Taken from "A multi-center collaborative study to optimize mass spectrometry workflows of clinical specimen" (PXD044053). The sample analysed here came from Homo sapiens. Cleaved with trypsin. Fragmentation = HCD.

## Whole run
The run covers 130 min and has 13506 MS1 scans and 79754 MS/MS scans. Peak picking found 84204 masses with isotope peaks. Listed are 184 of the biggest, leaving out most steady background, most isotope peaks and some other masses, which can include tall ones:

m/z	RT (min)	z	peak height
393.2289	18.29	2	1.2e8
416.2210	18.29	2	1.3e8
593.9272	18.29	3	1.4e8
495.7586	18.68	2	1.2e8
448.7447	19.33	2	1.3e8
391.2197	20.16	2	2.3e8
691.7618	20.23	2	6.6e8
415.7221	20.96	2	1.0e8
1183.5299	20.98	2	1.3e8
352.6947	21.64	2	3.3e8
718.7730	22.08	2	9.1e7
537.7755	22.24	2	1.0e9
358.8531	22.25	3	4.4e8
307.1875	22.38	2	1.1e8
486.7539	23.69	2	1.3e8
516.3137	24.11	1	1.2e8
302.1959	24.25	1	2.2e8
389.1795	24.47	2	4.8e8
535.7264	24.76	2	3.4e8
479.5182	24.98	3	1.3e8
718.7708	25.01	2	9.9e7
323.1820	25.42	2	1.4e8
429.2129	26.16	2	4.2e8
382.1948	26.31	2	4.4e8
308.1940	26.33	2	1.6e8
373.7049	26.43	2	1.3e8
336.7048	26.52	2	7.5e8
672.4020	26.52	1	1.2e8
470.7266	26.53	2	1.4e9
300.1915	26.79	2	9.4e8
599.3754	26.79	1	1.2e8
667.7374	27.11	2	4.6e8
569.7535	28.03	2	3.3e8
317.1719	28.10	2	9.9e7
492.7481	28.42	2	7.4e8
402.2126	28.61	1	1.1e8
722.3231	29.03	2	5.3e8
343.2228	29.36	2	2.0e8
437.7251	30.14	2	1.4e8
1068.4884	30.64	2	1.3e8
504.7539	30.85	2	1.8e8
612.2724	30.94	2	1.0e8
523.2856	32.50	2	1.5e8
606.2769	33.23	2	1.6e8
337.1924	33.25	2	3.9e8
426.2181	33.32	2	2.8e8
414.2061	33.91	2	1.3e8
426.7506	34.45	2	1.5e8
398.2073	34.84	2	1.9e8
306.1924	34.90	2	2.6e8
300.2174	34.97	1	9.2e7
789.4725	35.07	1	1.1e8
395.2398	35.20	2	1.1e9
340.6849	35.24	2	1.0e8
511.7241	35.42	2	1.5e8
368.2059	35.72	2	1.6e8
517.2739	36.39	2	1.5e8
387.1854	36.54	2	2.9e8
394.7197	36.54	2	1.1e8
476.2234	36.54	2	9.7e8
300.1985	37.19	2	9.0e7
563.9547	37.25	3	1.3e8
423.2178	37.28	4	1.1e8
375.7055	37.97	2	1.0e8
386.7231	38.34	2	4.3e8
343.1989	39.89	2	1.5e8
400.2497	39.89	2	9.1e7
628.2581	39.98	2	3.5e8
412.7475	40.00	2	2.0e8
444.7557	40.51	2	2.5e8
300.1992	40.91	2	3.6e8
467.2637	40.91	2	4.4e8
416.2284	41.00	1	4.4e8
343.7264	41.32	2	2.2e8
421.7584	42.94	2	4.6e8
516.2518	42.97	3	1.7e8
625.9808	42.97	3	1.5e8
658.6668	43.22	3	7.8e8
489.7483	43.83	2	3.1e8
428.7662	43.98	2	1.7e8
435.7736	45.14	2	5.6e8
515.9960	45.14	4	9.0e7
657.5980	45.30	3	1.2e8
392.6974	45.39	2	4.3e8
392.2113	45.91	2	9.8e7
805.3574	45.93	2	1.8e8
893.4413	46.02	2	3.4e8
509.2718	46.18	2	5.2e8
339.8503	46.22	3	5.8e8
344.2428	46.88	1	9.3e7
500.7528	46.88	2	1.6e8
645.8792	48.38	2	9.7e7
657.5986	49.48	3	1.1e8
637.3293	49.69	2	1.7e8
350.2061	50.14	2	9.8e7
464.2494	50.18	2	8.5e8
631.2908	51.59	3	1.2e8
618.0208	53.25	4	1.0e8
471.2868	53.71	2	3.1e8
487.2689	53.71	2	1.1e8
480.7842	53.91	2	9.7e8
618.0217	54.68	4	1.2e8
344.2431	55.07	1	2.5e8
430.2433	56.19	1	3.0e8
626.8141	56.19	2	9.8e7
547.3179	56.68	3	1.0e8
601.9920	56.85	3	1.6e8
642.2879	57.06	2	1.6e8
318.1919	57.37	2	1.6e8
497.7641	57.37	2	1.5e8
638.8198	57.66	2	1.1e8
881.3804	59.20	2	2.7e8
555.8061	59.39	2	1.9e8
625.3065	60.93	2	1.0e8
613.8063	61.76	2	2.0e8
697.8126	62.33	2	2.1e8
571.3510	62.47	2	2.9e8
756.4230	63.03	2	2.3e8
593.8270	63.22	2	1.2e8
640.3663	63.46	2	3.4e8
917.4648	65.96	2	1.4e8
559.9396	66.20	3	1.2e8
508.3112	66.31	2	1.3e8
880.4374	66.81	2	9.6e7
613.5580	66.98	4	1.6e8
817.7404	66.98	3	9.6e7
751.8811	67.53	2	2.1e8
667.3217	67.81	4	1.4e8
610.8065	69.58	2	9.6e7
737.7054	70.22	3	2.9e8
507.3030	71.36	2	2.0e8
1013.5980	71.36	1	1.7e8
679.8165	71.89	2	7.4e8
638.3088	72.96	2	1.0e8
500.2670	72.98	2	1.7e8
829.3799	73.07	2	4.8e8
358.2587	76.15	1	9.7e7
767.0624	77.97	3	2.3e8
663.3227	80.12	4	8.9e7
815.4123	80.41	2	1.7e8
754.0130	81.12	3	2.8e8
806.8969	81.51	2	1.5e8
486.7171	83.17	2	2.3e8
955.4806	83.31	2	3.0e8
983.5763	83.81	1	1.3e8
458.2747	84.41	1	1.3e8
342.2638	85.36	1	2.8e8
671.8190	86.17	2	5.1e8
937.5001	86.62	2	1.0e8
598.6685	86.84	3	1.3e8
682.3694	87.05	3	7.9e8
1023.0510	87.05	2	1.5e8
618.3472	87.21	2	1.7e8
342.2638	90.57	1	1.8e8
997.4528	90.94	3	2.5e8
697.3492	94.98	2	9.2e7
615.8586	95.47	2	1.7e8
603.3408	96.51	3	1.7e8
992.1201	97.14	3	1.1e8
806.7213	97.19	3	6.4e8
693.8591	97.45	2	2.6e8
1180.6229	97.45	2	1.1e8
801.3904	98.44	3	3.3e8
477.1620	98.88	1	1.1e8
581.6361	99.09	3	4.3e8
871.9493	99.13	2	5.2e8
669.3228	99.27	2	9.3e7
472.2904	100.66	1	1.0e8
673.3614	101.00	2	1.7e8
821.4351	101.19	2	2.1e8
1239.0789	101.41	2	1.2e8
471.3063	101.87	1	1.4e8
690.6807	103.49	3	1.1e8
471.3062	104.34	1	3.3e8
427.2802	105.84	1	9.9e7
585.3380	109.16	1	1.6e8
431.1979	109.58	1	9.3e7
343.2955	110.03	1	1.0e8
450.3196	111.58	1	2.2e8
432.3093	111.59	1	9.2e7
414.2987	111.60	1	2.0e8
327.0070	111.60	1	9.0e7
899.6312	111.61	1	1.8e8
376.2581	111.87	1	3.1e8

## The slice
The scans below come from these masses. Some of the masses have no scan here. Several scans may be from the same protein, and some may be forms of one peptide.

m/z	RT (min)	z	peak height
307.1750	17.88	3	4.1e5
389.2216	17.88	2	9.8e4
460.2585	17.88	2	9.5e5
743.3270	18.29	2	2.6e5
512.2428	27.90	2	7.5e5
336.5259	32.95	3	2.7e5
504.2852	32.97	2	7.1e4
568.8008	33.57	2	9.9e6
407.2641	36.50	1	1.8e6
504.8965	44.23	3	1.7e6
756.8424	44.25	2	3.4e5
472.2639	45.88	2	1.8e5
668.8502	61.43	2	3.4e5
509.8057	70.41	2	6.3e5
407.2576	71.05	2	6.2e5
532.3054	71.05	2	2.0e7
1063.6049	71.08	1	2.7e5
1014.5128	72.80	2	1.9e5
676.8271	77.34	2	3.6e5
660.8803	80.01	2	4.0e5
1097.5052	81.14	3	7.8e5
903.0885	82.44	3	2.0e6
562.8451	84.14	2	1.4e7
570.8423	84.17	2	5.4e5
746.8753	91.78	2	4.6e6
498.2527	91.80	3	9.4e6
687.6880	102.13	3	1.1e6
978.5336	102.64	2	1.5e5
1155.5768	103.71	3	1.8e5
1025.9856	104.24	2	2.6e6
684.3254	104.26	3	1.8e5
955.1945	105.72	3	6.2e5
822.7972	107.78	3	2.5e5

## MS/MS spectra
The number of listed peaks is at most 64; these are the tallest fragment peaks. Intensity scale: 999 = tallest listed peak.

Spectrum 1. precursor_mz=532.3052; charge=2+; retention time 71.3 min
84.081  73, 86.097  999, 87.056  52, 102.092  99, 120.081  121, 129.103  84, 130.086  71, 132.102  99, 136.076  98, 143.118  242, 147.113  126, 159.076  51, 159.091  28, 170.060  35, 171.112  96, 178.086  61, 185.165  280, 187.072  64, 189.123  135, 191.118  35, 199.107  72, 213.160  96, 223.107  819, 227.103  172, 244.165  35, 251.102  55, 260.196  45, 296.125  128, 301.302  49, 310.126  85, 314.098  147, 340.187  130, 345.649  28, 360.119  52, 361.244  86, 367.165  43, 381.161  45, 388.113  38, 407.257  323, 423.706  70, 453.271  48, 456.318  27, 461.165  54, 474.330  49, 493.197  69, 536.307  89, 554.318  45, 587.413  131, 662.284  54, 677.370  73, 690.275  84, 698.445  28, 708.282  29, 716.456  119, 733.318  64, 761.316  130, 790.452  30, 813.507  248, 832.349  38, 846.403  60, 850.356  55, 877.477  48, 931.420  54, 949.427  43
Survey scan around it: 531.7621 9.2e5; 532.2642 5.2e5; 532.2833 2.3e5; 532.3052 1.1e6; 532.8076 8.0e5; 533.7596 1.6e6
Ions assigned:
m/z 147.11: y1 +K
m/z 260.20: y2 +L
m/z 361.24: y3 +T
m/z 474.33: y4 +L
m/z 587.41: y5 +I
m/z 716.46: y6 +E
m/z 813.51: y7 +P
m/z 407.26: y7 2+
m/z 251.10: b2 +SY
m/z 129.10: y1-H2O
m/z 130.09: y1-NH3
m/z 456.32: y4-H2O
m/z 698.45: y6-H2O
m/z 223.11: a2
m/z 199.11: int(PE-CO)
m/z 227.10: int(PE)
m/z 340.19: int(PEI)
m/z 453.27: int(PEIL)
m/z 554.32: int(PEILT)
m/z 84.08: Imm-K-NH3
m/z 86.10: Imm-L/I
m/z 136.08: Imm-Y
Likeliest peptide: SYPEILTLK
Match probability: 0.99
Alternatives: none in contention
Protein: Autotaxin (ENPP2, Q13822)

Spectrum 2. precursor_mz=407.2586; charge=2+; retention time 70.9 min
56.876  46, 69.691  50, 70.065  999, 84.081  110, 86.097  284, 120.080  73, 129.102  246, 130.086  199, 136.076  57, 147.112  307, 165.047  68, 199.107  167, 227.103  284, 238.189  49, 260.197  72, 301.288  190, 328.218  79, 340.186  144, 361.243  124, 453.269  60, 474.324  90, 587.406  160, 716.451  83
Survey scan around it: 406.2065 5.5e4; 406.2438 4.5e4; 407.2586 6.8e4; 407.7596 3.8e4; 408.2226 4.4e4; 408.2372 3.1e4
Compared with scan 1, the neutral mass is about 250.09 Da lighter. The two peak together, so the shorter may have broken off the longer in the ion source. The peaks in common include that scan's y1, y2, y3, y4, y5 and y6.
Ions assigned:
m/z 147.11: y1 +K
m/z 260.20: y2 +L
m/z 361.24: y3 +T
m/z 474.32: y4 +L
m/z 587.41: y5 +I
m/z 716.45: y6 +E
m/z 227.10: b2 +PE
m/z 340.19: b3 +I
m/z 453.27: b4 +L
m/z 129.10: y1-H2O
m/z 130.09: y1-NH3
m/z 199.11: a2
m/z 70.07: Imm-P
m/z 84.08: Imm-K-NH3
m/z 86.10: Imm-L/I
Likeliest peptide: PEILTLK
Match probability: 0.99
Alternatives: none in contention
Protein: Autotaxin (ENPP2, Q13822)

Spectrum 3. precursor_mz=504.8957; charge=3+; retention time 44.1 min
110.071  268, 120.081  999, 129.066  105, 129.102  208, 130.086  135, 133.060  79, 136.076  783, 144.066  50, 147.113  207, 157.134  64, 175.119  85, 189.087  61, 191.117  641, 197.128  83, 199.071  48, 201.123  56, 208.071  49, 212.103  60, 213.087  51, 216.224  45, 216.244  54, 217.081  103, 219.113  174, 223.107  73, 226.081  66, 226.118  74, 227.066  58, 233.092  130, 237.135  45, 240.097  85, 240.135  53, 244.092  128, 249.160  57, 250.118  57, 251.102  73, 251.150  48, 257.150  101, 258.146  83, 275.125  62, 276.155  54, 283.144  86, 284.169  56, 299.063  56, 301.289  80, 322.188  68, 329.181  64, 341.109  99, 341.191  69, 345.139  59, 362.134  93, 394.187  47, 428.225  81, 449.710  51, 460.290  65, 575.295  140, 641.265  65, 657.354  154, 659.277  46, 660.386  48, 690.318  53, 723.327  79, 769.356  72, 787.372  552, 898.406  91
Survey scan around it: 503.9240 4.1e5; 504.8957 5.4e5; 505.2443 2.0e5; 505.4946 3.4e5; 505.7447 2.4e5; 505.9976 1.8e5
Ions assigned:
m/z 147.11: y1 +K
m/z 284.17: y2 +H
m/z 341.19: y3 +G
m/z 428.23: y4 +S
m/z 575.30: y5 +F
m/z 690.32: y6 +D
m/z 787.37: y7 +P
m/z 394.19: y7 2+
m/z 219.11: b2 +AF
m/z 129.10: y1-H2O
m/z 130.09: y1-NH3
m/z 769.36: y7-H2O
m/z 898.41: y8-NH3
m/z 449.71: y8-NH3 2+
m/z 191.12: a2
m/z 189.09: int(SE-CO)
m/z 199.07: int(SE-H2O)
m/z 213.09: int(PD)
m/z 217.08: int(SE)
m/z 223.11: int(YS-CO)
m/z 226.12: int(QP)
m/z 233.09: int(YS-H2O)
m/z 251.10: int(YS)
m/z 345.14: int(SEQ)
m/z 641.27: int(PDFSGH)
m/z 110.07: Imm-H
m/z 120.08: Imm-F
m/z 136.08: Imm-Y
Likeliest peptide: AFYSEQPDFSGHK
Match probability: 0.99
Alternatives: none in contention
Protein: Autotaxin (ENPP2, Q13822)

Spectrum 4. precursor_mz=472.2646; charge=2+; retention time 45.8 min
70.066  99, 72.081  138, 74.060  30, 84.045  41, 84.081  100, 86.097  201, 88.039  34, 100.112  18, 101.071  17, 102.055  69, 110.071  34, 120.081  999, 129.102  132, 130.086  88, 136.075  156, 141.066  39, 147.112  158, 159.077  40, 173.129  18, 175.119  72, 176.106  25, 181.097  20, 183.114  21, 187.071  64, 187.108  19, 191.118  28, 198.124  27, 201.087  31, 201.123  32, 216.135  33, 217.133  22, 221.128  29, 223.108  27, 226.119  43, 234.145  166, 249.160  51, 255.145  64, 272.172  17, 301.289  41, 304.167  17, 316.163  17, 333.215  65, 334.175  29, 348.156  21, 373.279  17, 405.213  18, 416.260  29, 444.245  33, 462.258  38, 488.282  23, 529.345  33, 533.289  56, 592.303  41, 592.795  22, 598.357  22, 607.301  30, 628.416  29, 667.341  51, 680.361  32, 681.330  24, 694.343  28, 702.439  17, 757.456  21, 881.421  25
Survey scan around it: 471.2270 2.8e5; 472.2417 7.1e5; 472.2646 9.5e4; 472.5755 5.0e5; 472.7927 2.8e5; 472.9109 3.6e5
Ions assigned:
m/z 175.12: y1 +R
m/z 416.26: y3 +QL
m/z 529.35: y4 +I
m/z 628.42: y5 +V
m/z 757.46: y6 +E
m/z 187.07: b2 +GE
m/z 159.08: a2
m/z 72.08: Imm-V
m/z 84.05: Imm-E-H2O
m/z 86.10: Imm-L/I
m/z 101.07: Imm-Q
m/z 102.06: Imm-E
Likeliest peptide: GEEVIQLR
Match probability: 0.98
Alternatives: none in contention
Protein: Netrin receptor DCC (DCC, P43146)

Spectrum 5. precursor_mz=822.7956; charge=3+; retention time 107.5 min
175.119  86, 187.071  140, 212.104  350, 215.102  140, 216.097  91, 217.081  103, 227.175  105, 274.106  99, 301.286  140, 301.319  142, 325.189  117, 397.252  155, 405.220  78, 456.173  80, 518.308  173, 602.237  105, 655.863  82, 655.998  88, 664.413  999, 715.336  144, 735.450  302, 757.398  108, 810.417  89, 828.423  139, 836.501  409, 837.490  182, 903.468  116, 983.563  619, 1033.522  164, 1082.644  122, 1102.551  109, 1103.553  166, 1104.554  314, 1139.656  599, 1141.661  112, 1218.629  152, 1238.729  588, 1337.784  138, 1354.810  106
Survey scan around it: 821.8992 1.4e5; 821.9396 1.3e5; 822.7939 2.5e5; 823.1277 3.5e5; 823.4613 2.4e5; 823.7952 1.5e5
Ions assigned:
m/z 397.25: y3 +HLK
m/z 664.41: y6 +PGL
m/z 735.45: y7 +A
m/z 836.50: y8 +T
m/z 983.56: y9 +F
m/z 1082.64: y10 +V
m/z 1139.66: y11 +G
m/z 1238.73: y12 +V
m/z 1337.78: y13 +V
m/z 187.07: b2 +AD
m/z 274.11: b3 +S
m/z 602.24: b6 +Q[+0.9840]AQ
m/z 715.34: b7 +L
m/z 828.42: b8 +L
m/z 456.17: b5-H2O
m/z 217.08: int(SQ[+0.9840])
m/z 227.18: int(LL)
m/z 518.31: int(PGLHL)
Likeliest peptide: ADSQ[+0.9840]AQLLLSTVVGVFTAPGLHLK
Match probability: 0.45
Alternatives: ADSQAQ[+0.9840]LLLSTVVGVFTAPGLHLK [0.30]; ADSQAQLLLSTVVGVFTAPGLHLK with an M+1 precursor [0.20]
Protein: Angiotensinogen (AGT, P01019)

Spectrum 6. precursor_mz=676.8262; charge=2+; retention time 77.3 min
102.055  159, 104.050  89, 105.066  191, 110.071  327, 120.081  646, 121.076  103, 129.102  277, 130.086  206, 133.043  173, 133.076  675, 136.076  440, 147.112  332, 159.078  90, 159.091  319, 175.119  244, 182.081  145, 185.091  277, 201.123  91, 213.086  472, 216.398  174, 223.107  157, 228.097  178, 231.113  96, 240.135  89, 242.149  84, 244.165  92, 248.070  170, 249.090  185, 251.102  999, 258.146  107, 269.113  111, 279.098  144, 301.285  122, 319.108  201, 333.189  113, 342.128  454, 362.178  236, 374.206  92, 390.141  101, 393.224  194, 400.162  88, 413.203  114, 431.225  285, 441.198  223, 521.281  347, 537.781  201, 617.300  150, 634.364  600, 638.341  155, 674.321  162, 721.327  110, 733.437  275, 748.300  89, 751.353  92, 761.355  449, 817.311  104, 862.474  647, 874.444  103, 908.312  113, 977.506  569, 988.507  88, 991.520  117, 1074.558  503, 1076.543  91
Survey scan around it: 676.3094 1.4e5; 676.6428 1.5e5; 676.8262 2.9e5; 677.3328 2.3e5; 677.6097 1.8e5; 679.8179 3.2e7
Ions assigned:
m/z 175.12: y1 +R
m/z 393.22: y3 +FA
m/z 521.28: y4 +Q
m/z 634.36: y5 +L
m/z 733.44: y6 +V
m/z 862.47: y7 +E
m/z 977.51: y8 +D
m/z 1074.56: y9 +P
m/z 537.78: y9 2+
m/z 279.10: b2 +DY
m/z 251.10: a2
m/z 342.13: int(PDE)
m/z 441.20: int(PDEV)
m/z 102.06: Imm-E
m/z 120.08: Imm-F
m/z 136.08: Imm-Y
Likeliest peptide: DYPDEVLQFAR
Match probability: 0.99
Alternatives: none in contention
Protein: Semaphorin-3G (SEMA3G, Q9NS98)

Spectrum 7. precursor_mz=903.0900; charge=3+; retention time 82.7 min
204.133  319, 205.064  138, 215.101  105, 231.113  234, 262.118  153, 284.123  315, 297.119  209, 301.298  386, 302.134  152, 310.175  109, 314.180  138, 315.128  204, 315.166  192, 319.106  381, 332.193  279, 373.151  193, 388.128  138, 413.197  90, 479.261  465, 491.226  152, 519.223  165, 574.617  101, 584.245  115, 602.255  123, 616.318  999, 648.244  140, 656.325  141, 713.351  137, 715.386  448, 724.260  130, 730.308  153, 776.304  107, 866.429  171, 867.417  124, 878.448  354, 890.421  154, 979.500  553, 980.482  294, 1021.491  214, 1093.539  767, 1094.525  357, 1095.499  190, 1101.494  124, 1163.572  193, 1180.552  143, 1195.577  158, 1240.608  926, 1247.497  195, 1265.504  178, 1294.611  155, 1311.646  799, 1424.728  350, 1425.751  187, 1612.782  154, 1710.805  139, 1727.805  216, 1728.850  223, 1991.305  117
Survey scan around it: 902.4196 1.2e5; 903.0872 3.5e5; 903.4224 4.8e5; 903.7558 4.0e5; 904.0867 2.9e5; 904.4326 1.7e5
Ions assigned:
m/z 204.13: y2 +GK
m/z 332.19: y3 +Q
m/z 479.26: y4 +F
m/z 616.32: y5 +H
m/z 715.39: y6 +V
m/z 878.45: y7 +Y
m/z 979.50: y8 +T
m/z 1093.54: y9 +N
m/z 1240.61: y10 +F
m/z 1311.65: y11 +A
m/z 656.33: y11 2+
m/z 1424.73: y12 +L
m/z 1021.49: y19 2+
m/z 319.11: b3 +TGC[+57.0215]
m/z 519.22: b5 +SL
m/z 314.18: y3-H2O
m/z 315.17: y3-NH3
m/z 1294.61: y11-NH3
m/z 1710.81: y15-NH3
m/z 388.13: b4-H2O
m/z 602.26: b6-CH4SO
m/z 648.24: b6-H2O
m/z 776.30: b8-H2O
m/z 1265.50: b13-H2O
m/z 491.23: a5
m/z 205.06: int(M[+15.9949]G)
m/z 215.10: int(VD)
m/z 262.12: int(FN)
m/z 284.12: int(SVD-H2O)
m/z 302.13: int(SVD)
Likeliest peptide: TGC[+57.0215]SLM[+15.9949]GASVDSTLAFNTYVHFQGK
Match probability: 0.99
Alternatives: none in contention
Protein: Angiotensinogen (AGT, P01019)

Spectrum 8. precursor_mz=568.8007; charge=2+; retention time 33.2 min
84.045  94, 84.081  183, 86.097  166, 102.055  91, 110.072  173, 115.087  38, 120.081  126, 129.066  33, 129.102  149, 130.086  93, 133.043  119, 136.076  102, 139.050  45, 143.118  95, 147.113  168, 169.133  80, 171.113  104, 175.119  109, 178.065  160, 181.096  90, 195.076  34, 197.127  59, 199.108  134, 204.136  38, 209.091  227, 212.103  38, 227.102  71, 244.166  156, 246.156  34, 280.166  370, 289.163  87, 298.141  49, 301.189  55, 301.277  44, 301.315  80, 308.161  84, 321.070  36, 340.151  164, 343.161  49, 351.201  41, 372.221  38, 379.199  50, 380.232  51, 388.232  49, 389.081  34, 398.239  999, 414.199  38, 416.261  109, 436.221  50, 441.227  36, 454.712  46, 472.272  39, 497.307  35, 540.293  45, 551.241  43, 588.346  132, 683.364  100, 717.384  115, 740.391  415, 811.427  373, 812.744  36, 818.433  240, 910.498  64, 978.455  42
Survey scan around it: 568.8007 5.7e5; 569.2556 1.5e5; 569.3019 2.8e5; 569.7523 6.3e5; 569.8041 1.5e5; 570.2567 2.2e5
Ions assigned:
m/z 147.11: y1 +K
m/z 244.17: y2 +P
m/z 301.19: y3 +G
m/z 398.24: y4 +P
m/z 497.31: y5 +V
m/z 740.39: y8 +GDA
m/z 811.43: y9 +A
m/z 910.50: y10 +V
m/z 227.10: b2 +EP
m/z 129.10: y1-H2O
m/z 130.09: y1-NH3
m/z 209.09: b2-H2O
m/z 308.16: b3-H2O
m/z 379.20: b4-H2O
m/z 436.22: b5-H2O
m/z 551.24: b6-H2O
m/z 102.06: a1
m/z 199.11: a2
m/z 129.07: int(AG)
m/z 143.12: int(VA-CO)
m/z 169.13: int(PV-CO)
m/z 171.11: int(VA)
m/z 197.13: int(PV)
m/z 343.16: int(VAGD)
m/z 351.20: int(VPGP)
m/z 84.05: Imm-E-H2O
m/z 84.08: Imm-K-NH3
Likeliest peptide: EPVAGDAVPGPK
Match probability: 0.99
Alternatives: none in contention
Protein: Neurosecretory protein VGF (VGF, O15240)
Looks chimeric with: C[+57.0215]C[+57.0215]TESLVNR, charge 2, m/z 569.75; its peaks: y1 175.12, y2 289.16, b2 321.07, y3 388.23, y5 588.35, y6 717.38, y7 818.43

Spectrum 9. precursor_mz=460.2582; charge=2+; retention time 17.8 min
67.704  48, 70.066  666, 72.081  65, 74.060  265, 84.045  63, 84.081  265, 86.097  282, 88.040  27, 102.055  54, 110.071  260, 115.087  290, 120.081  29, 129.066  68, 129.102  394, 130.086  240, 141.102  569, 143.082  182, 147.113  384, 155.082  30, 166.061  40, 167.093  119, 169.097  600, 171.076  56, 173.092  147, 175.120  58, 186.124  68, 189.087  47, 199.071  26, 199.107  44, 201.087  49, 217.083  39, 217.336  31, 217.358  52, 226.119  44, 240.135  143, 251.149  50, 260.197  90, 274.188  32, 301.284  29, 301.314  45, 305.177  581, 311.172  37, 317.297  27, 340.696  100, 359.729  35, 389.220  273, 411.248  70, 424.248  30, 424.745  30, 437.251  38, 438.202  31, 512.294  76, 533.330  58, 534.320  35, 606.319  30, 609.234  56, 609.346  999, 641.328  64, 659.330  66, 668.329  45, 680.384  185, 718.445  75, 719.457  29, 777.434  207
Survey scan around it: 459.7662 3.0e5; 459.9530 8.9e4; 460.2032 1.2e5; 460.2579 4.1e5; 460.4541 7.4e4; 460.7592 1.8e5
Ions assigned:
m/z 175.12: y1 +R
m/z 274.19: y2 +V
m/z 411.25: y3 +H
m/z 512.29: y4 +T
m/z 609.35: y5 +P
m/z 305.18: y5 2+
m/z 680.38: y6 +A
m/z 340.70: y6 2+
m/z 777.43: y7 +P
m/z 389.22: y7 2+
m/z 424.75: y8 2+ +A
m/z 143.08: b2 +AA
m/z 240.14: b3 +P
m/z 311.17: b4 +A
m/z 115.09: a2
m/z 141.10: int(AP-CO)
m/z 169.10: int(AP)
m/z 199.11: int(PT)
m/z 70.07: Imm-P
m/z 72.08: Imm-V
m/z 74.06: Imm-T
m/z 110.07: Imm-H
Likeliest peptide: AAPAPTHVR
Match probability: 0.99
Alternatives: none in contention
Protein: Neurosecretory protein VGF (VGF, O15240)

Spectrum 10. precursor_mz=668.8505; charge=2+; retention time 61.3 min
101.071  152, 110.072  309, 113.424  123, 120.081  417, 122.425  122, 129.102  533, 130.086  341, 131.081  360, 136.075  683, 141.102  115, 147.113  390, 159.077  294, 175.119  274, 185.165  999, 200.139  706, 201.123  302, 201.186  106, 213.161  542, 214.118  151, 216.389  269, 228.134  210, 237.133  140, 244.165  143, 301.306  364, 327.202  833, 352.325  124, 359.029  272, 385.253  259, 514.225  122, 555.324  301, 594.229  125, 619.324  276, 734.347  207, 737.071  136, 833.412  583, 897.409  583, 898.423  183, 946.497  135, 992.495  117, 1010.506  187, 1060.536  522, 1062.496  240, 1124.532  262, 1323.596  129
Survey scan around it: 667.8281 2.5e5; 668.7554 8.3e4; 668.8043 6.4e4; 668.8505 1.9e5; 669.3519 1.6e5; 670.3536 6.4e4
Ions assigned:
m/z 175.12: y1 +R
m/z 385.25: y3 +PL
m/z 619.32: y5 +SM[+15.9949]
m/z 734.35: y6 +D
m/z 897.41: y7 +Y
m/z 1010.51: y8 +I
m/z 1124.53: y9 +N
m/z 213.16: b2 +LV
m/z 327.20: b3 +N
m/z 555.32: y5-CH4SO
m/z 833.41: y7-CH4SO
m/z 946.50: y8-CH4SO
m/z 992.50: y8-H2O
m/z 1060.54: y9-CH4SO
m/z 185.17: a2
m/z 136.08: Imm-Y
Likeliest peptide: LVNIYDSM[+15.9949]PLR
Match probability: 0.99
Alternatives: none in contention
Protein: Exostosin-like 2 (EXTL2, Q9UBQ6)

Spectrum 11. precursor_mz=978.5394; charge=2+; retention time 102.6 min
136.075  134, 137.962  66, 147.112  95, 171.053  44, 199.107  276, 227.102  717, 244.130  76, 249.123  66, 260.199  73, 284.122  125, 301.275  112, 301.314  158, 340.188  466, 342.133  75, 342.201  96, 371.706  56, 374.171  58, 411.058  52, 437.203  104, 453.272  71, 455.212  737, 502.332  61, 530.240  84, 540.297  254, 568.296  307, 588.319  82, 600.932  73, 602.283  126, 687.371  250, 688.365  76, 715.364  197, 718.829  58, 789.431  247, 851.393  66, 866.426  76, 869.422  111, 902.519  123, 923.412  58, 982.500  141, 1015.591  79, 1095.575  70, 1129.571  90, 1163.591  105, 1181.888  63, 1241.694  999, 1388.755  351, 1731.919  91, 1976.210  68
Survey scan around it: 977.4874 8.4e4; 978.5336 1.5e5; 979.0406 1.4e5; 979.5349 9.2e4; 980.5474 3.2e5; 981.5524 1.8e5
Ions assigned:
m/z 147.11: y1 +K
m/z 260.20: y2 +I
m/z 789.43: y7
m/z 902.52: y8 +I
m/z 1015.59: y9 +L
m/z 1241.69: y11 +PE
m/z 1388.76: y12 +F
m/z 227.10: b2 +PE
m/z 340.19: b3 +L
m/z 455.21: b4 +D
m/z 568.30: b5 +L
m/z 715.36: b6 +F
m/z 437.20: b4-H2O
m/z 199.11: a2
m/z 687.37: a6
m/z 342.20: int(LDL)
m/z 374.17: int(FPE)
m/z 453.27: int(PELI)
Likeliest peptide: PELDLFPELIGTEEIIK
Match probability: 0.90
Alternatives: none in contention
Protein: Receptor-type tyrosine-protein phosphatase zeta (PTPRZ1, P23471)

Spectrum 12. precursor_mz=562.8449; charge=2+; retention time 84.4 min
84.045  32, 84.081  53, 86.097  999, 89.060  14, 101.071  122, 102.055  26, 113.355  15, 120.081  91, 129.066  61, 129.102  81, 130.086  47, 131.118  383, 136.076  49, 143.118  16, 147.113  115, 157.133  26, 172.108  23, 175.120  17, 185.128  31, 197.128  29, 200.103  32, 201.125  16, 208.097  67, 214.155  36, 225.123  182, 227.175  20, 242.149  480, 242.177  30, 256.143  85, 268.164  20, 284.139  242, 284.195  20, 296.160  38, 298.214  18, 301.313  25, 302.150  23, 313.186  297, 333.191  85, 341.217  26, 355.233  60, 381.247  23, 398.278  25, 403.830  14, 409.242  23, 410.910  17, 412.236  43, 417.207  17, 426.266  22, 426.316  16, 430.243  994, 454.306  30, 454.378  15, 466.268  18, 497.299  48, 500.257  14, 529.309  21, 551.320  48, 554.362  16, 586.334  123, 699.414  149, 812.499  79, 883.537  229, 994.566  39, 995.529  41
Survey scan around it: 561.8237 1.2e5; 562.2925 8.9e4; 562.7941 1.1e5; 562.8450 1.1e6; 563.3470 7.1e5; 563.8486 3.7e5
Ions assigned:
m/z 147.11: y1 +K
m/z 333.19: y2 +W
m/z 430.24: y3 +P
m/z 529.31: y4 +V
m/z 586.33: y5 +G
m/z 699.41: y6 +L
m/z 812.50: y7 +I
m/z 883.54: y8 +A
m/z 242.15: b2 +LQ
m/z 313.19: b3 +A
m/z 426.27: b4 +I
m/z 129.10: y1-H2O
m/z 130.09: y1-NH3
m/z 412.24: y3-H2O
m/z 994.57: y9-NH3
m/z 225.12: b2-NH3
m/z 296.16: b3-NH3
m/z 409.24: b4-NH3
m/z 214.16: a2
m/z 157.13: int(AI-CO)
m/z 172.11: int(QA-CO)
m/z 185.13: int(AI)
m/z 197.13: int(VP)
m/z 200.10: int(QA)
m/z 227.18: int(IL)
m/z 256.14: int(PW-CO)
m/z 284.14: int(PW)
m/z 284.20: int(ILG)
m/z 298.21: int(AIL)
m/z 355.23: int(AILG)
m/z 84.05: Imm-Q-NH3
m/z 84.08: Imm-K-NH3
m/z 86.10: Imm-L/I
m/z 101.07: Imm-Q
Likeliest peptide: LQAILGVPWK
Match probability: 0.99
Alternatives: none in contention
Protein: Angiotensinogen (AGT, P01019)

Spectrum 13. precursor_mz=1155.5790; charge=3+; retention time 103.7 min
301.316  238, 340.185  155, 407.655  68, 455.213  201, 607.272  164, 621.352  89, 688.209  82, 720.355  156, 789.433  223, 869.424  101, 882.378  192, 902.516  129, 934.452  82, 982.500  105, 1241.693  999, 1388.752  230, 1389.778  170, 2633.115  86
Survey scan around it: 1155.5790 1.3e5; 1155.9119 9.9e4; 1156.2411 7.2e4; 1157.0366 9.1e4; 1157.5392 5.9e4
Ions assigned:
m/z 789.43: y7
m/z 902.52: y8 +I
m/z 1241.69: y11 +PEL
m/z 621.35: y11 2+
m/z 1388.75: y12 +F
m/z 607.27: b5
m/z 720.36: b6 +I
m/z 934.45: b8 +VD
m/z 340.19: int(PEL)
m/z 455.21: int(PELD)
Likeliest peptide: YSDQLIVDM[+15.9949]PTDNPELDLFPELIGTEEIIK with an M+1 precursor
Match probability: 0.50
Alternatives: none in contention
Protein: Receptor-type tyrosine-protein phosphatase zeta (PTPRZ1, P23471), if the peptide is right

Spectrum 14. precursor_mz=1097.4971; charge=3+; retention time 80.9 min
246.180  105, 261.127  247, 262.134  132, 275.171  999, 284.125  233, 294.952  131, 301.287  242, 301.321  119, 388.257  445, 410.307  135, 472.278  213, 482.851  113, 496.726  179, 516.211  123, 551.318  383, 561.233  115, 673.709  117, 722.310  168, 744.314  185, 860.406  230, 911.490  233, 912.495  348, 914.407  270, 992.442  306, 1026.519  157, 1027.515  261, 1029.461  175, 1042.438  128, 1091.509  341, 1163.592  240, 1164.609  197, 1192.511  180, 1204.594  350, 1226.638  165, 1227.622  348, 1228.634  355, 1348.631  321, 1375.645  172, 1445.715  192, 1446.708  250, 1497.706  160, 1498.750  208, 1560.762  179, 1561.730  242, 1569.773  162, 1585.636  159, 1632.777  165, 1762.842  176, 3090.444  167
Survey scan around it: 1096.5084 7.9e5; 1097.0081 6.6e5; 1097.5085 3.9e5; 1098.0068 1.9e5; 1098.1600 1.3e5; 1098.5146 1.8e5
Ions assigned:
m/z 744.31: y6
m/z 914.41: y8 +GL
m/z 1029.46: y9 +D
m/z 1192.51: y10 +Y
m/z 1585.64: y13 +DYD
m/z 722.31: b6
m/z 992.44: b9 +GVN
m/z 496.73: b9 2+
m/z 1091.51: b10 +V
m/z 1204.59: b11 +I
m/z 1348.63: b13 +SG
m/z 1445.72: b14 +P
m/z 1446.71: b14 13C
Likeliest peptide: YASERN[+0.9840]GVNVISGPIFDYDYDGLHDTEDK
Match probability: 0.85
Alternatives: none in contention
Protein: Autotaxin (ENPP2, Q13822)

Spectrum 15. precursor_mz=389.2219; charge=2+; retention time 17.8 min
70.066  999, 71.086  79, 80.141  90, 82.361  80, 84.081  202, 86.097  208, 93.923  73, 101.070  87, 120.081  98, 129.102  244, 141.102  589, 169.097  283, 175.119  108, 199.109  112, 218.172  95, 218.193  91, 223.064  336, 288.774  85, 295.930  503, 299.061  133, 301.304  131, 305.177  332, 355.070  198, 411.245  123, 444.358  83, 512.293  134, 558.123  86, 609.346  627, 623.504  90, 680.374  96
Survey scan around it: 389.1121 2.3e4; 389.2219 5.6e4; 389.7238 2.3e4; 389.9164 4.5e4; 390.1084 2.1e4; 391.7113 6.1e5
Relative to scan 9, this peptide measures about 142.07 Da lighter. The two peak together, so the shorter may have broken off the longer in the ion source. Shared peaks include that scan's y1, y3, y4, y5 and y5 2+. Shifted by that mass: that scan's b4 to 169.10 (b2 here).
Ions assigned:
m/z 175.12: y1 +R
m/z 411.25: y3 +HV
m/z 512.29: y4 +T
m/z 609.35: y5 +P
m/z 305.18: y5 2+
m/z 169.10: b2 +PA
m/z 141.10: a2
m/z 199.11: int(PT)
m/z 70.07: Imm-P
Likeliest peptide: PAPTHVR
Match probability: 0.98
Alternatives: none in contention
Protein: Neurosecretory protein VGF (VGF, O15240)

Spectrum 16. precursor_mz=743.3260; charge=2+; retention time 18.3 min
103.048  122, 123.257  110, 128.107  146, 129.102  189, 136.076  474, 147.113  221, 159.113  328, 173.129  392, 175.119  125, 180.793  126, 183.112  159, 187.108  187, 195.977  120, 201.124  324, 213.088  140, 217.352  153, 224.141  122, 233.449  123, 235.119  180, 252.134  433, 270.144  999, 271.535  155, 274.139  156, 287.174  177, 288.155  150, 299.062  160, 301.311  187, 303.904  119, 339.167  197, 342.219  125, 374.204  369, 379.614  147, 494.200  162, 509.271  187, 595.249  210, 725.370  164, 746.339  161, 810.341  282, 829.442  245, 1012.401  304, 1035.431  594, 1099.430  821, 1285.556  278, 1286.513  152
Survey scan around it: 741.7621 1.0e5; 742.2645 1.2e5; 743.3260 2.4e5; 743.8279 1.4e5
Ions assigned:
m/z 175.12: y1 +R
m/z 494.20: y4 +GM[+15.9949]D
m/z 595.25: y5 +T
m/z 810.34: y7 +SQ
m/z 1012.40: y9 +SD
m/z 1099.43: y10 +S
m/z 201.12: b2 +VT
m/z 288.16: b3 +S
m/z 746.34: y7-CH4SO
m/z 1035.43: y10-CH4SO
m/z 183.11: b2-H2O
m/z 270.14: b3-H2O
m/z 173.13: a2
m/z 274.14: int(SVS)
Likeliest peptide: VTSVSSDSQTGM[+15.9949]DR
Match probability: 0.99
Alternatives: none in contention
Protein: Receptor-type tyrosine-protein phosphatase zeta (PTPRZ1, P23471)

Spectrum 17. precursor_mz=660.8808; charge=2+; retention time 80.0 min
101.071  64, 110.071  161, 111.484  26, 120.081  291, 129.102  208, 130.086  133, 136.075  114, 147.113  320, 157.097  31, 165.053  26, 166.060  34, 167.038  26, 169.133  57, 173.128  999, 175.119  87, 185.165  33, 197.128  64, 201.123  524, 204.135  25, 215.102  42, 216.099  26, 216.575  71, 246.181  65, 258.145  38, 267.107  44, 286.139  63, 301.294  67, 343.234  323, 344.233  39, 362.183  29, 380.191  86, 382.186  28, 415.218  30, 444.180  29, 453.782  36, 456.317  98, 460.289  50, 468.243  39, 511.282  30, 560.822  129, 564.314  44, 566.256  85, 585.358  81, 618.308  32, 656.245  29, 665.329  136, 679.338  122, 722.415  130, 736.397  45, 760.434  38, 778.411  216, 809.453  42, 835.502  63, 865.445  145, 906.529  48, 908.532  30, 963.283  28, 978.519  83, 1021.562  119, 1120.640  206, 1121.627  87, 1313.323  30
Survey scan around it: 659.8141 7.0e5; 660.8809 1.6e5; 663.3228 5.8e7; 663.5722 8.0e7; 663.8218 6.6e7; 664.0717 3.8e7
Ions assigned:
m/z 147.11: y1 +K
m/z 246.18: y2 +V
m/z 343.23: y3 +P
m/z 456.32: y4 +I
m/z 585.36: y5 +E
m/z 722.42: y6 +H
m/z 835.50: y7 +L
m/z 906.53: y8 +A
m/z 453.78: y8 2+
m/z 1021.56: y9 +D
m/z 511.28: y9 2+
m/z 1120.64: y10 +V
m/z 560.82: y10 2+
m/z 201.12: b2 +TV
m/z 415.22: b4 +VD
m/z 736.40: b7 +ALH
m/z 865.45: b8 +E
m/z 978.52: b9 +I
m/z 129.10: y1-H2O
m/z 130.09: y1-NH3
m/z 468.24: b5-H2O
m/z 173.13: a2
m/z 169.13: int(PV-CO)
m/z 197.13: int(PV)
m/z 215.10: int(VD)
m/z 267.11: int(HE)
m/z 286.14: int(VDA)
m/z 362.18: int(LHE-H2O)
m/z 380.19: int(LHE)
m/z 110.07: Imm-H
Likeliest peptide: TVVDALHEIPVK
Match probability: 0.99
Alternatives: none in contention
Protein: Insulin-like growth factor-binding protein 7 (IGFBP7, Q16270)

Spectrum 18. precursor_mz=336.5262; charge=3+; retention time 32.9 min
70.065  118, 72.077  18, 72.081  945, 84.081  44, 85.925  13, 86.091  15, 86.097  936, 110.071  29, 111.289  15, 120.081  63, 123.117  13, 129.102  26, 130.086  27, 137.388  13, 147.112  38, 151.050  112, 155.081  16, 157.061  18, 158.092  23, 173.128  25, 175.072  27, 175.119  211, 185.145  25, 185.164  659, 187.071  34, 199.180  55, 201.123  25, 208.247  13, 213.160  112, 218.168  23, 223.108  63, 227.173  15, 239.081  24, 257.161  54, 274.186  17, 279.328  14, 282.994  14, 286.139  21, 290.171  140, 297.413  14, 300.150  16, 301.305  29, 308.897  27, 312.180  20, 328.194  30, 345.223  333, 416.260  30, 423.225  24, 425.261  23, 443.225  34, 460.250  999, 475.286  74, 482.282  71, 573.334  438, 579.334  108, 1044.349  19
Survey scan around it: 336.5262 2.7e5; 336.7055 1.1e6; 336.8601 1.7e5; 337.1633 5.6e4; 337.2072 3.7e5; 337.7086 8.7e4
Ions assigned:
m/z 175.12: y1 +R
m/z 312.18: y2 +H
m/z 425.26: y3 +L
m/z 482.28: y4 +G
m/z 579.33: y5 +P
m/z 290.17: y5 2+
m/z 227.17: b2 +IL
m/z 158.09: y1-NH3
m/z 199.18: a2
m/z 70.07: Imm-P
m/z 86.10: Imm-L/I
m/z 110.07: Imm-H
Likeliest peptide: ILSDPGLHR
Match probability: 0.99
Alternatives: none in contention
Protein: Netrin receptor DCC (DCC, P43146)

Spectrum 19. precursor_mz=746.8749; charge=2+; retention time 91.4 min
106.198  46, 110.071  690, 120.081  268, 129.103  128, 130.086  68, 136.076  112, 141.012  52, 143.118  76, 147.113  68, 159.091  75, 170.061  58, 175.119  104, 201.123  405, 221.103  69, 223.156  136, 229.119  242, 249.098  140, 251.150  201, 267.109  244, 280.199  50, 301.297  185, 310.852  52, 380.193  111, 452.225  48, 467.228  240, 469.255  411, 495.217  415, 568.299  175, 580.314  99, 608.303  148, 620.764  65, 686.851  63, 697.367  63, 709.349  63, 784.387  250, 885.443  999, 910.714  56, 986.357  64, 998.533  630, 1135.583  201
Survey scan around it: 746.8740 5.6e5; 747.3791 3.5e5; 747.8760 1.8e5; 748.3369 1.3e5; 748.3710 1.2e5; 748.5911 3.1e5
Ions assigned:
m/z 175.12: y1 +R
m/z 469.26: y3 +FF
m/z 697.37: y5 +LD
m/z 784.39: y6 +S
m/z 885.44: y7 +T
m/z 998.53: y8 +L
m/z 1135.58: y9 +H
m/z 568.30: y9 2+
m/z 229.12: b2 +DI
m/z 495.22: b4 +EH
m/z 608.30: b5 +L
m/z 709.35: b6 +T
m/z 452.23: y3-NH3
m/z 201.12: a2
m/z 467.23: a4
m/z 223.16: int(HL-CO)
m/z 249.10: int(EH-H2O)
m/z 251.15: int(HL)
m/z 267.11: int(EH)
m/z 380.19: int(IEH)
m/z 110.07: Imm-H
m/z 120.08: Imm-F
Likeliest peptide: DIEHLTSLDFFR
Match probability: 0.99
Alternatives: none in contention
Protein: Autotaxin (ENPP2, Q13822)

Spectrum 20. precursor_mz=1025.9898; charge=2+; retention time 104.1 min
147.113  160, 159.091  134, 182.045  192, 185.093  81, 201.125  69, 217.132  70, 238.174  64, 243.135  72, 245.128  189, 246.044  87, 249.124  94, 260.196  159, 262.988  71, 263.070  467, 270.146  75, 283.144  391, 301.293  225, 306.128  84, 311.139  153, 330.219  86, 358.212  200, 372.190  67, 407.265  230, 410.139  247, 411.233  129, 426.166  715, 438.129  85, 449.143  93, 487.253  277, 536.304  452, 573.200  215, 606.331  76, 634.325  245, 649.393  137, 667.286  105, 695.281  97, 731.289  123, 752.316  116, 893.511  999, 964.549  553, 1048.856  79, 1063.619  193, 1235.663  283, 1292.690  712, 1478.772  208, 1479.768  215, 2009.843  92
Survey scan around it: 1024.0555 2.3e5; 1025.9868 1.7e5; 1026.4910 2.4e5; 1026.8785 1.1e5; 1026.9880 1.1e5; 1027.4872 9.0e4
Ions assigned:
m/z 147.11: y1 +K
m/z 260.20: y2 +L
m/z 407.27: y3 +F
m/z 536.30: y4 +E
m/z 649.39: y5 +I
m/z 893.51: y7 +PF
m/z 964.55: y8 +A
m/z 1063.62: y9 +V
m/z 1235.66: y11 +GD
m/z 1292.69: y12 +G
m/z 1478.77: y13 +W
m/z 311.14: b2 +YF
m/z 426.17: b3 +D
m/z 573.20: b4 +M[+15.9949]
m/z 695.28: b5-CH4SO
m/z 283.14: a2
m/z 217.13: int(PF-CO)
m/z 243.14: int(IE)
m/z 245.13: int(PF)
m/z 263.07: int(DM[+15.9949])
m/z 358.21: int(PFI)
m/z 410.14: int(FDM[+15.9949])
m/z 487.25: int(PFIE)
m/z 634.33: int(PFIEF)
m/z 159.09: Imm-W
m/z 1479.77: y13 13C
Likeliest peptide: YFDM[+15.9949]WGGDVAPFIEFLK
Match probability: 0.99
Alternatives: none in contention
Protein: Protein FAM3C (FAM3C, Q92520)

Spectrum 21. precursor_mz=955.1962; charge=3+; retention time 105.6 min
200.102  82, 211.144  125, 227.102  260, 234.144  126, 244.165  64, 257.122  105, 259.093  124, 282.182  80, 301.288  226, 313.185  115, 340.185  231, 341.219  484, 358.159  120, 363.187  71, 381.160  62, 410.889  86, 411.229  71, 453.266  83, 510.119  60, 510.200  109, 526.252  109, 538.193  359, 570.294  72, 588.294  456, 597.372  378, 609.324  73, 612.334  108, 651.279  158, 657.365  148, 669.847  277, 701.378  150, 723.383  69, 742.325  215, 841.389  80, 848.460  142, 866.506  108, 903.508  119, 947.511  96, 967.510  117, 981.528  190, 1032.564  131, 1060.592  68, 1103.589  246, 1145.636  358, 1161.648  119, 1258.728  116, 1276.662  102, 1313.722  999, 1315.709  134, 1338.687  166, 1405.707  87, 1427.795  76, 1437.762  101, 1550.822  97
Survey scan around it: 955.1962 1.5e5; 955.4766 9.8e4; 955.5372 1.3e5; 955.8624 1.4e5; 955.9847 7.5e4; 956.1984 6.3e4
Ions assigned:
m/z 234.14: y2 +SK
m/z 903.51: y8
m/z 1032.56: y9 +E
m/z 1103.59: y10 +A
m/z 1313.72: y12 +PL
m/z 657.37: y12 2+
m/z 313.19: b3 +LAQ
m/z 597.37: b5 +K[+57.0215]V
m/z 866.51: b8 +PTA
m/z 981.53: b9 +D
m/z 612.33: b11 2+ +LE
m/z 1338.69: b12 +D
m/z 669.85: b12 2+
m/z 1437.76: b13 +V
m/z 1550.82: b14 +L
m/z 1315.71: b24 2+
m/z 282.18: int(PLA)
m/z 341.22: int(NIL)
m/z 358.16: int(DLE)
m/z 526.25: int(PLAED)
Likeliest peptide: LAQK[+57.0215]VPTADLEDVLPLAEDITNILSK
Match probability: 0.40
Alternatives: none in contention
Protein: Vitamin D-binding protein (GC, P02774), if the peptide is right

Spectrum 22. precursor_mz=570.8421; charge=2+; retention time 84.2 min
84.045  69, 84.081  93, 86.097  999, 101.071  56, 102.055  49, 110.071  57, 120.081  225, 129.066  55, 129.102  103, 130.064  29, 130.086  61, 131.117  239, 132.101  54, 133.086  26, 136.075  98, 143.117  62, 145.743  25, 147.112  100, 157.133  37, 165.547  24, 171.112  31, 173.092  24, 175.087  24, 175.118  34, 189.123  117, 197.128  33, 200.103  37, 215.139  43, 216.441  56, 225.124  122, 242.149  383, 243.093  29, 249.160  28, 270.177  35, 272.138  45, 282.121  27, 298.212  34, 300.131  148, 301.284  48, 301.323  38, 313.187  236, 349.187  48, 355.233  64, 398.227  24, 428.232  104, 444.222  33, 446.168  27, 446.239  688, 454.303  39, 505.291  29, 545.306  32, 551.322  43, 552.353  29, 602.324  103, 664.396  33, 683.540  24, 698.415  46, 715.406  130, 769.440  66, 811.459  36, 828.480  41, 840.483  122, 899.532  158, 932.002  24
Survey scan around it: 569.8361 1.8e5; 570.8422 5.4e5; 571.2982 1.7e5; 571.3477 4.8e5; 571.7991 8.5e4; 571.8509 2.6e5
Against scan 12, the neutral mass is about 15.99 Da heavier. The peaks in common include scan 12's b2, b3 and y1. Shifted by that mass: that scan's y2 to 349.19, y3 to 446.24, y4 to 545.31, y5 to 602.32, y6 to 715.41.
Ions assigned:
m/z 147.11: y1 +K
m/z 349.19: y2 +W[+15.9949]
m/z 446.24: y3 +P
m/z 545.31: y4 +V
m/z 602.32: y5 +G
m/z 715.41: y6 +L
m/z 899.53: y8 +AI
m/z 242.15: b2 +LQ
m/z 313.19: b3 +A
m/z 129.10: y1-H2O
m/z 130.09: y1-NH3
m/z 225.12: b2-NH3
m/z 143.12: int(LG-CO)
m/z 171.11: int(LG)
m/z 197.13: int(VP)
m/z 200.10: int(QA)
m/z 272.14: int(PW[+15.9949]-CO)
m/z 298.21: int(AIL)
m/z 300.13: int(PW[+15.9949])
m/z 355.23: int(AILG)
m/z 84.05: Imm-Q-NH3
m/z 84.08: Imm-K-NH3
m/z 86.10: Imm-L/I
m/z 101.07: Imm-Q
Likeliest peptide: LQAILGVPW[+15.9949]K
Match probability: 0.75
Alternatives: none in contention
Protein: Angiotensinogen (AGT, P01019), if the peptide is right

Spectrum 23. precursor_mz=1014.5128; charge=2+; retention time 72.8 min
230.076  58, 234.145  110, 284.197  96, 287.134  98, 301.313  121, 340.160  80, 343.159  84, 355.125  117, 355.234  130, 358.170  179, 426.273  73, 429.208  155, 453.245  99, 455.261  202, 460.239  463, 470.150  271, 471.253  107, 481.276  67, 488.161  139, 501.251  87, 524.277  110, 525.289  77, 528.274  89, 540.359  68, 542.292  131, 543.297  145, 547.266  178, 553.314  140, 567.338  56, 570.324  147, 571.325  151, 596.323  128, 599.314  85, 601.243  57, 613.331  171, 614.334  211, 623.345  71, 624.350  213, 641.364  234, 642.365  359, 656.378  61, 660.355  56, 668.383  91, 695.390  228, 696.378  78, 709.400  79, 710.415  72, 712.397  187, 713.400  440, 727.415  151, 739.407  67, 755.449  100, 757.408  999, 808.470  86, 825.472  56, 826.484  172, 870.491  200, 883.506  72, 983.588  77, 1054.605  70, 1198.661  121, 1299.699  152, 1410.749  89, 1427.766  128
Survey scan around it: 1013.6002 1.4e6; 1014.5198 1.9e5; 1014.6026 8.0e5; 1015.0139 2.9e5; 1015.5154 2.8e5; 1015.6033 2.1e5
Ions assigned:
m/z 234.15: y2 +SK
m/z 460.24: y4 +PE
m/z 547.27: y5 +S
m/z 660.36: y6 +L
m/z 757.41: y7 +P
m/z 870.49: y8 +L
m/z 983.59: y9 +L
m/z 1054.61: y10 +A
m/z 571.33: y11 2+ +S
m/z 1198.66: y12 +G
m/z 1299.70: y13 +T
m/z 1427.77: y14 +Q
m/z 488.16: b4
m/z 601.24: b5 +I
m/z 739.41: y7-H2O
m/z 641.36: y13-H2O 2+
m/z 1410.75: y14-NH3
m/z 355.13: b3-H2O
m/z 470.15: b4-H2O
m/z 287.13: int(QTG)
m/z 343.16: int(NDI)
Likeliest peptide: EENDIQTGSALLPLSPESK
Match probability: 0.99
Alternatives: none in contention
Protein: Receptor-type tyrosine-protein phosphatase zeta (PTPRZ1, P23471)

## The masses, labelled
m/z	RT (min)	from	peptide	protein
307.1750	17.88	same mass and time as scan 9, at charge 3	AAPAPTHVR	VGF
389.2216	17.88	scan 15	PAPTHVR	VGF
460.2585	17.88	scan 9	AAPAPTHVR	VGF
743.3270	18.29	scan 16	VTSVSSDSQTGM[+15.9949]DR	PTPRZ1
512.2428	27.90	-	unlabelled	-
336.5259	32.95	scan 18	ILSDPGLHR	DCC
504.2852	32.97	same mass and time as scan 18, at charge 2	ILSDPGLHR	DCC
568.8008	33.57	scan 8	EPVAGDAVPGPK	VGF
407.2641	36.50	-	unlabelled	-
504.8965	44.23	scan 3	AFYSEQPDFSGHK	ENPP2
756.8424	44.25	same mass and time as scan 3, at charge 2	AFYSEQPDFSGHK	ENPP2
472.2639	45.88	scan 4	GEEVIQLR	DCC
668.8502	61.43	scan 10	LVNIYDSM[+15.9949]PLR	EXTL2
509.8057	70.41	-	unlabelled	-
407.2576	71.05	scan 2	PEILTLK	ENPP2
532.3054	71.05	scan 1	SYPEILTLK	ENPP2
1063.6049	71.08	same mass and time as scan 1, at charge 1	SYPEILTLK	ENPP2
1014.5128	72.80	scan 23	EENDIQTGSALLPLSPESK	PTPRZ1
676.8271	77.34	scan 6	DYPDEVLQFAR	SEMA3G
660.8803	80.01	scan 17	TVVDALHEIPVK	IGFBP7
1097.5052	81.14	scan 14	YASERN[+0.9840]GVNVISGPIFDYDYDGLHDTEDK	ENPP2
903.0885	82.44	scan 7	TGC[+57.0215]SLM[+15.9949]GASVDSTLAFNTYVHFQGK	AGT
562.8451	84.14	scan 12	LQAILGVPWK	AGT
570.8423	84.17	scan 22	LQAILGVPW[+15.9949]K (uncertain)	AGT, if the peptide is right
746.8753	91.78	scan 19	DIEHLTSLDFFR	ENPP2
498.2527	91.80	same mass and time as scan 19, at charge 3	DIEHLTSLDFFR	ENPP2
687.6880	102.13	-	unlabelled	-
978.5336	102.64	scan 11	PELDLFPELIGTEEIIK	PTPRZ1
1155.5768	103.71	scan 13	YSDQLIVDM[+15.9949]PTDNPELDLFPELIGTEEIIK with an M+1 precursor (uncertain)	PTPRZ1, if the peptide is right
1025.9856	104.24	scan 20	YFDM[+15.9949]WGGDVAPFIEFLK	FAM3C
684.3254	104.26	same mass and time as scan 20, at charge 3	YFDM[+15.9949]WGGDVAPFIEFLK	FAM3C
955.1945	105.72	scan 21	LAQK[+57.0215]VPTADLEDVLPLAEDITNILSK (only a guess)	GC, if the peptide is right
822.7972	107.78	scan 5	ADSQ[+0.9840]AQLLLSTVVGVFTAPGLHLK (modification uncertain)	AGT

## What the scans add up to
- Scans 1, 2, 3, 14 and 19: 5 peptides of Autotaxin (ENPP2, Q13822). These scans cover residues 305-317, 724-752, 829-840 and 845-853 of its 863 residues.
- Scans 4 and 18: 2 peptides of Netrin receptor DCC (DCC, P43146). These scans cover residues 230-238 and 276-283 of its 1447 residues.
- Scans 5, 7 and 12: 3 peptides of Angiotensinogen (AGT, P01019). These scans cover residues 149-158, 188-211 and 254-278 of its 476 residues. Scan 22 may belong here too.
- Scans 8, 9 and 15: 3 peptides of Neurosecretory protein VGF (VGF, O15240). These scans cover residues 41-52 and 496-504 of its 615 residues.
- Scans 11, 16 and 23: 3 peptides of Receptor-type tyrosine-protein phosphatase zeta (PTPRZ1, P23471). These scans cover residues 413-429, 1487-1500 and 1520-1538 of its 2315 residues. Scan 13 may belong here too.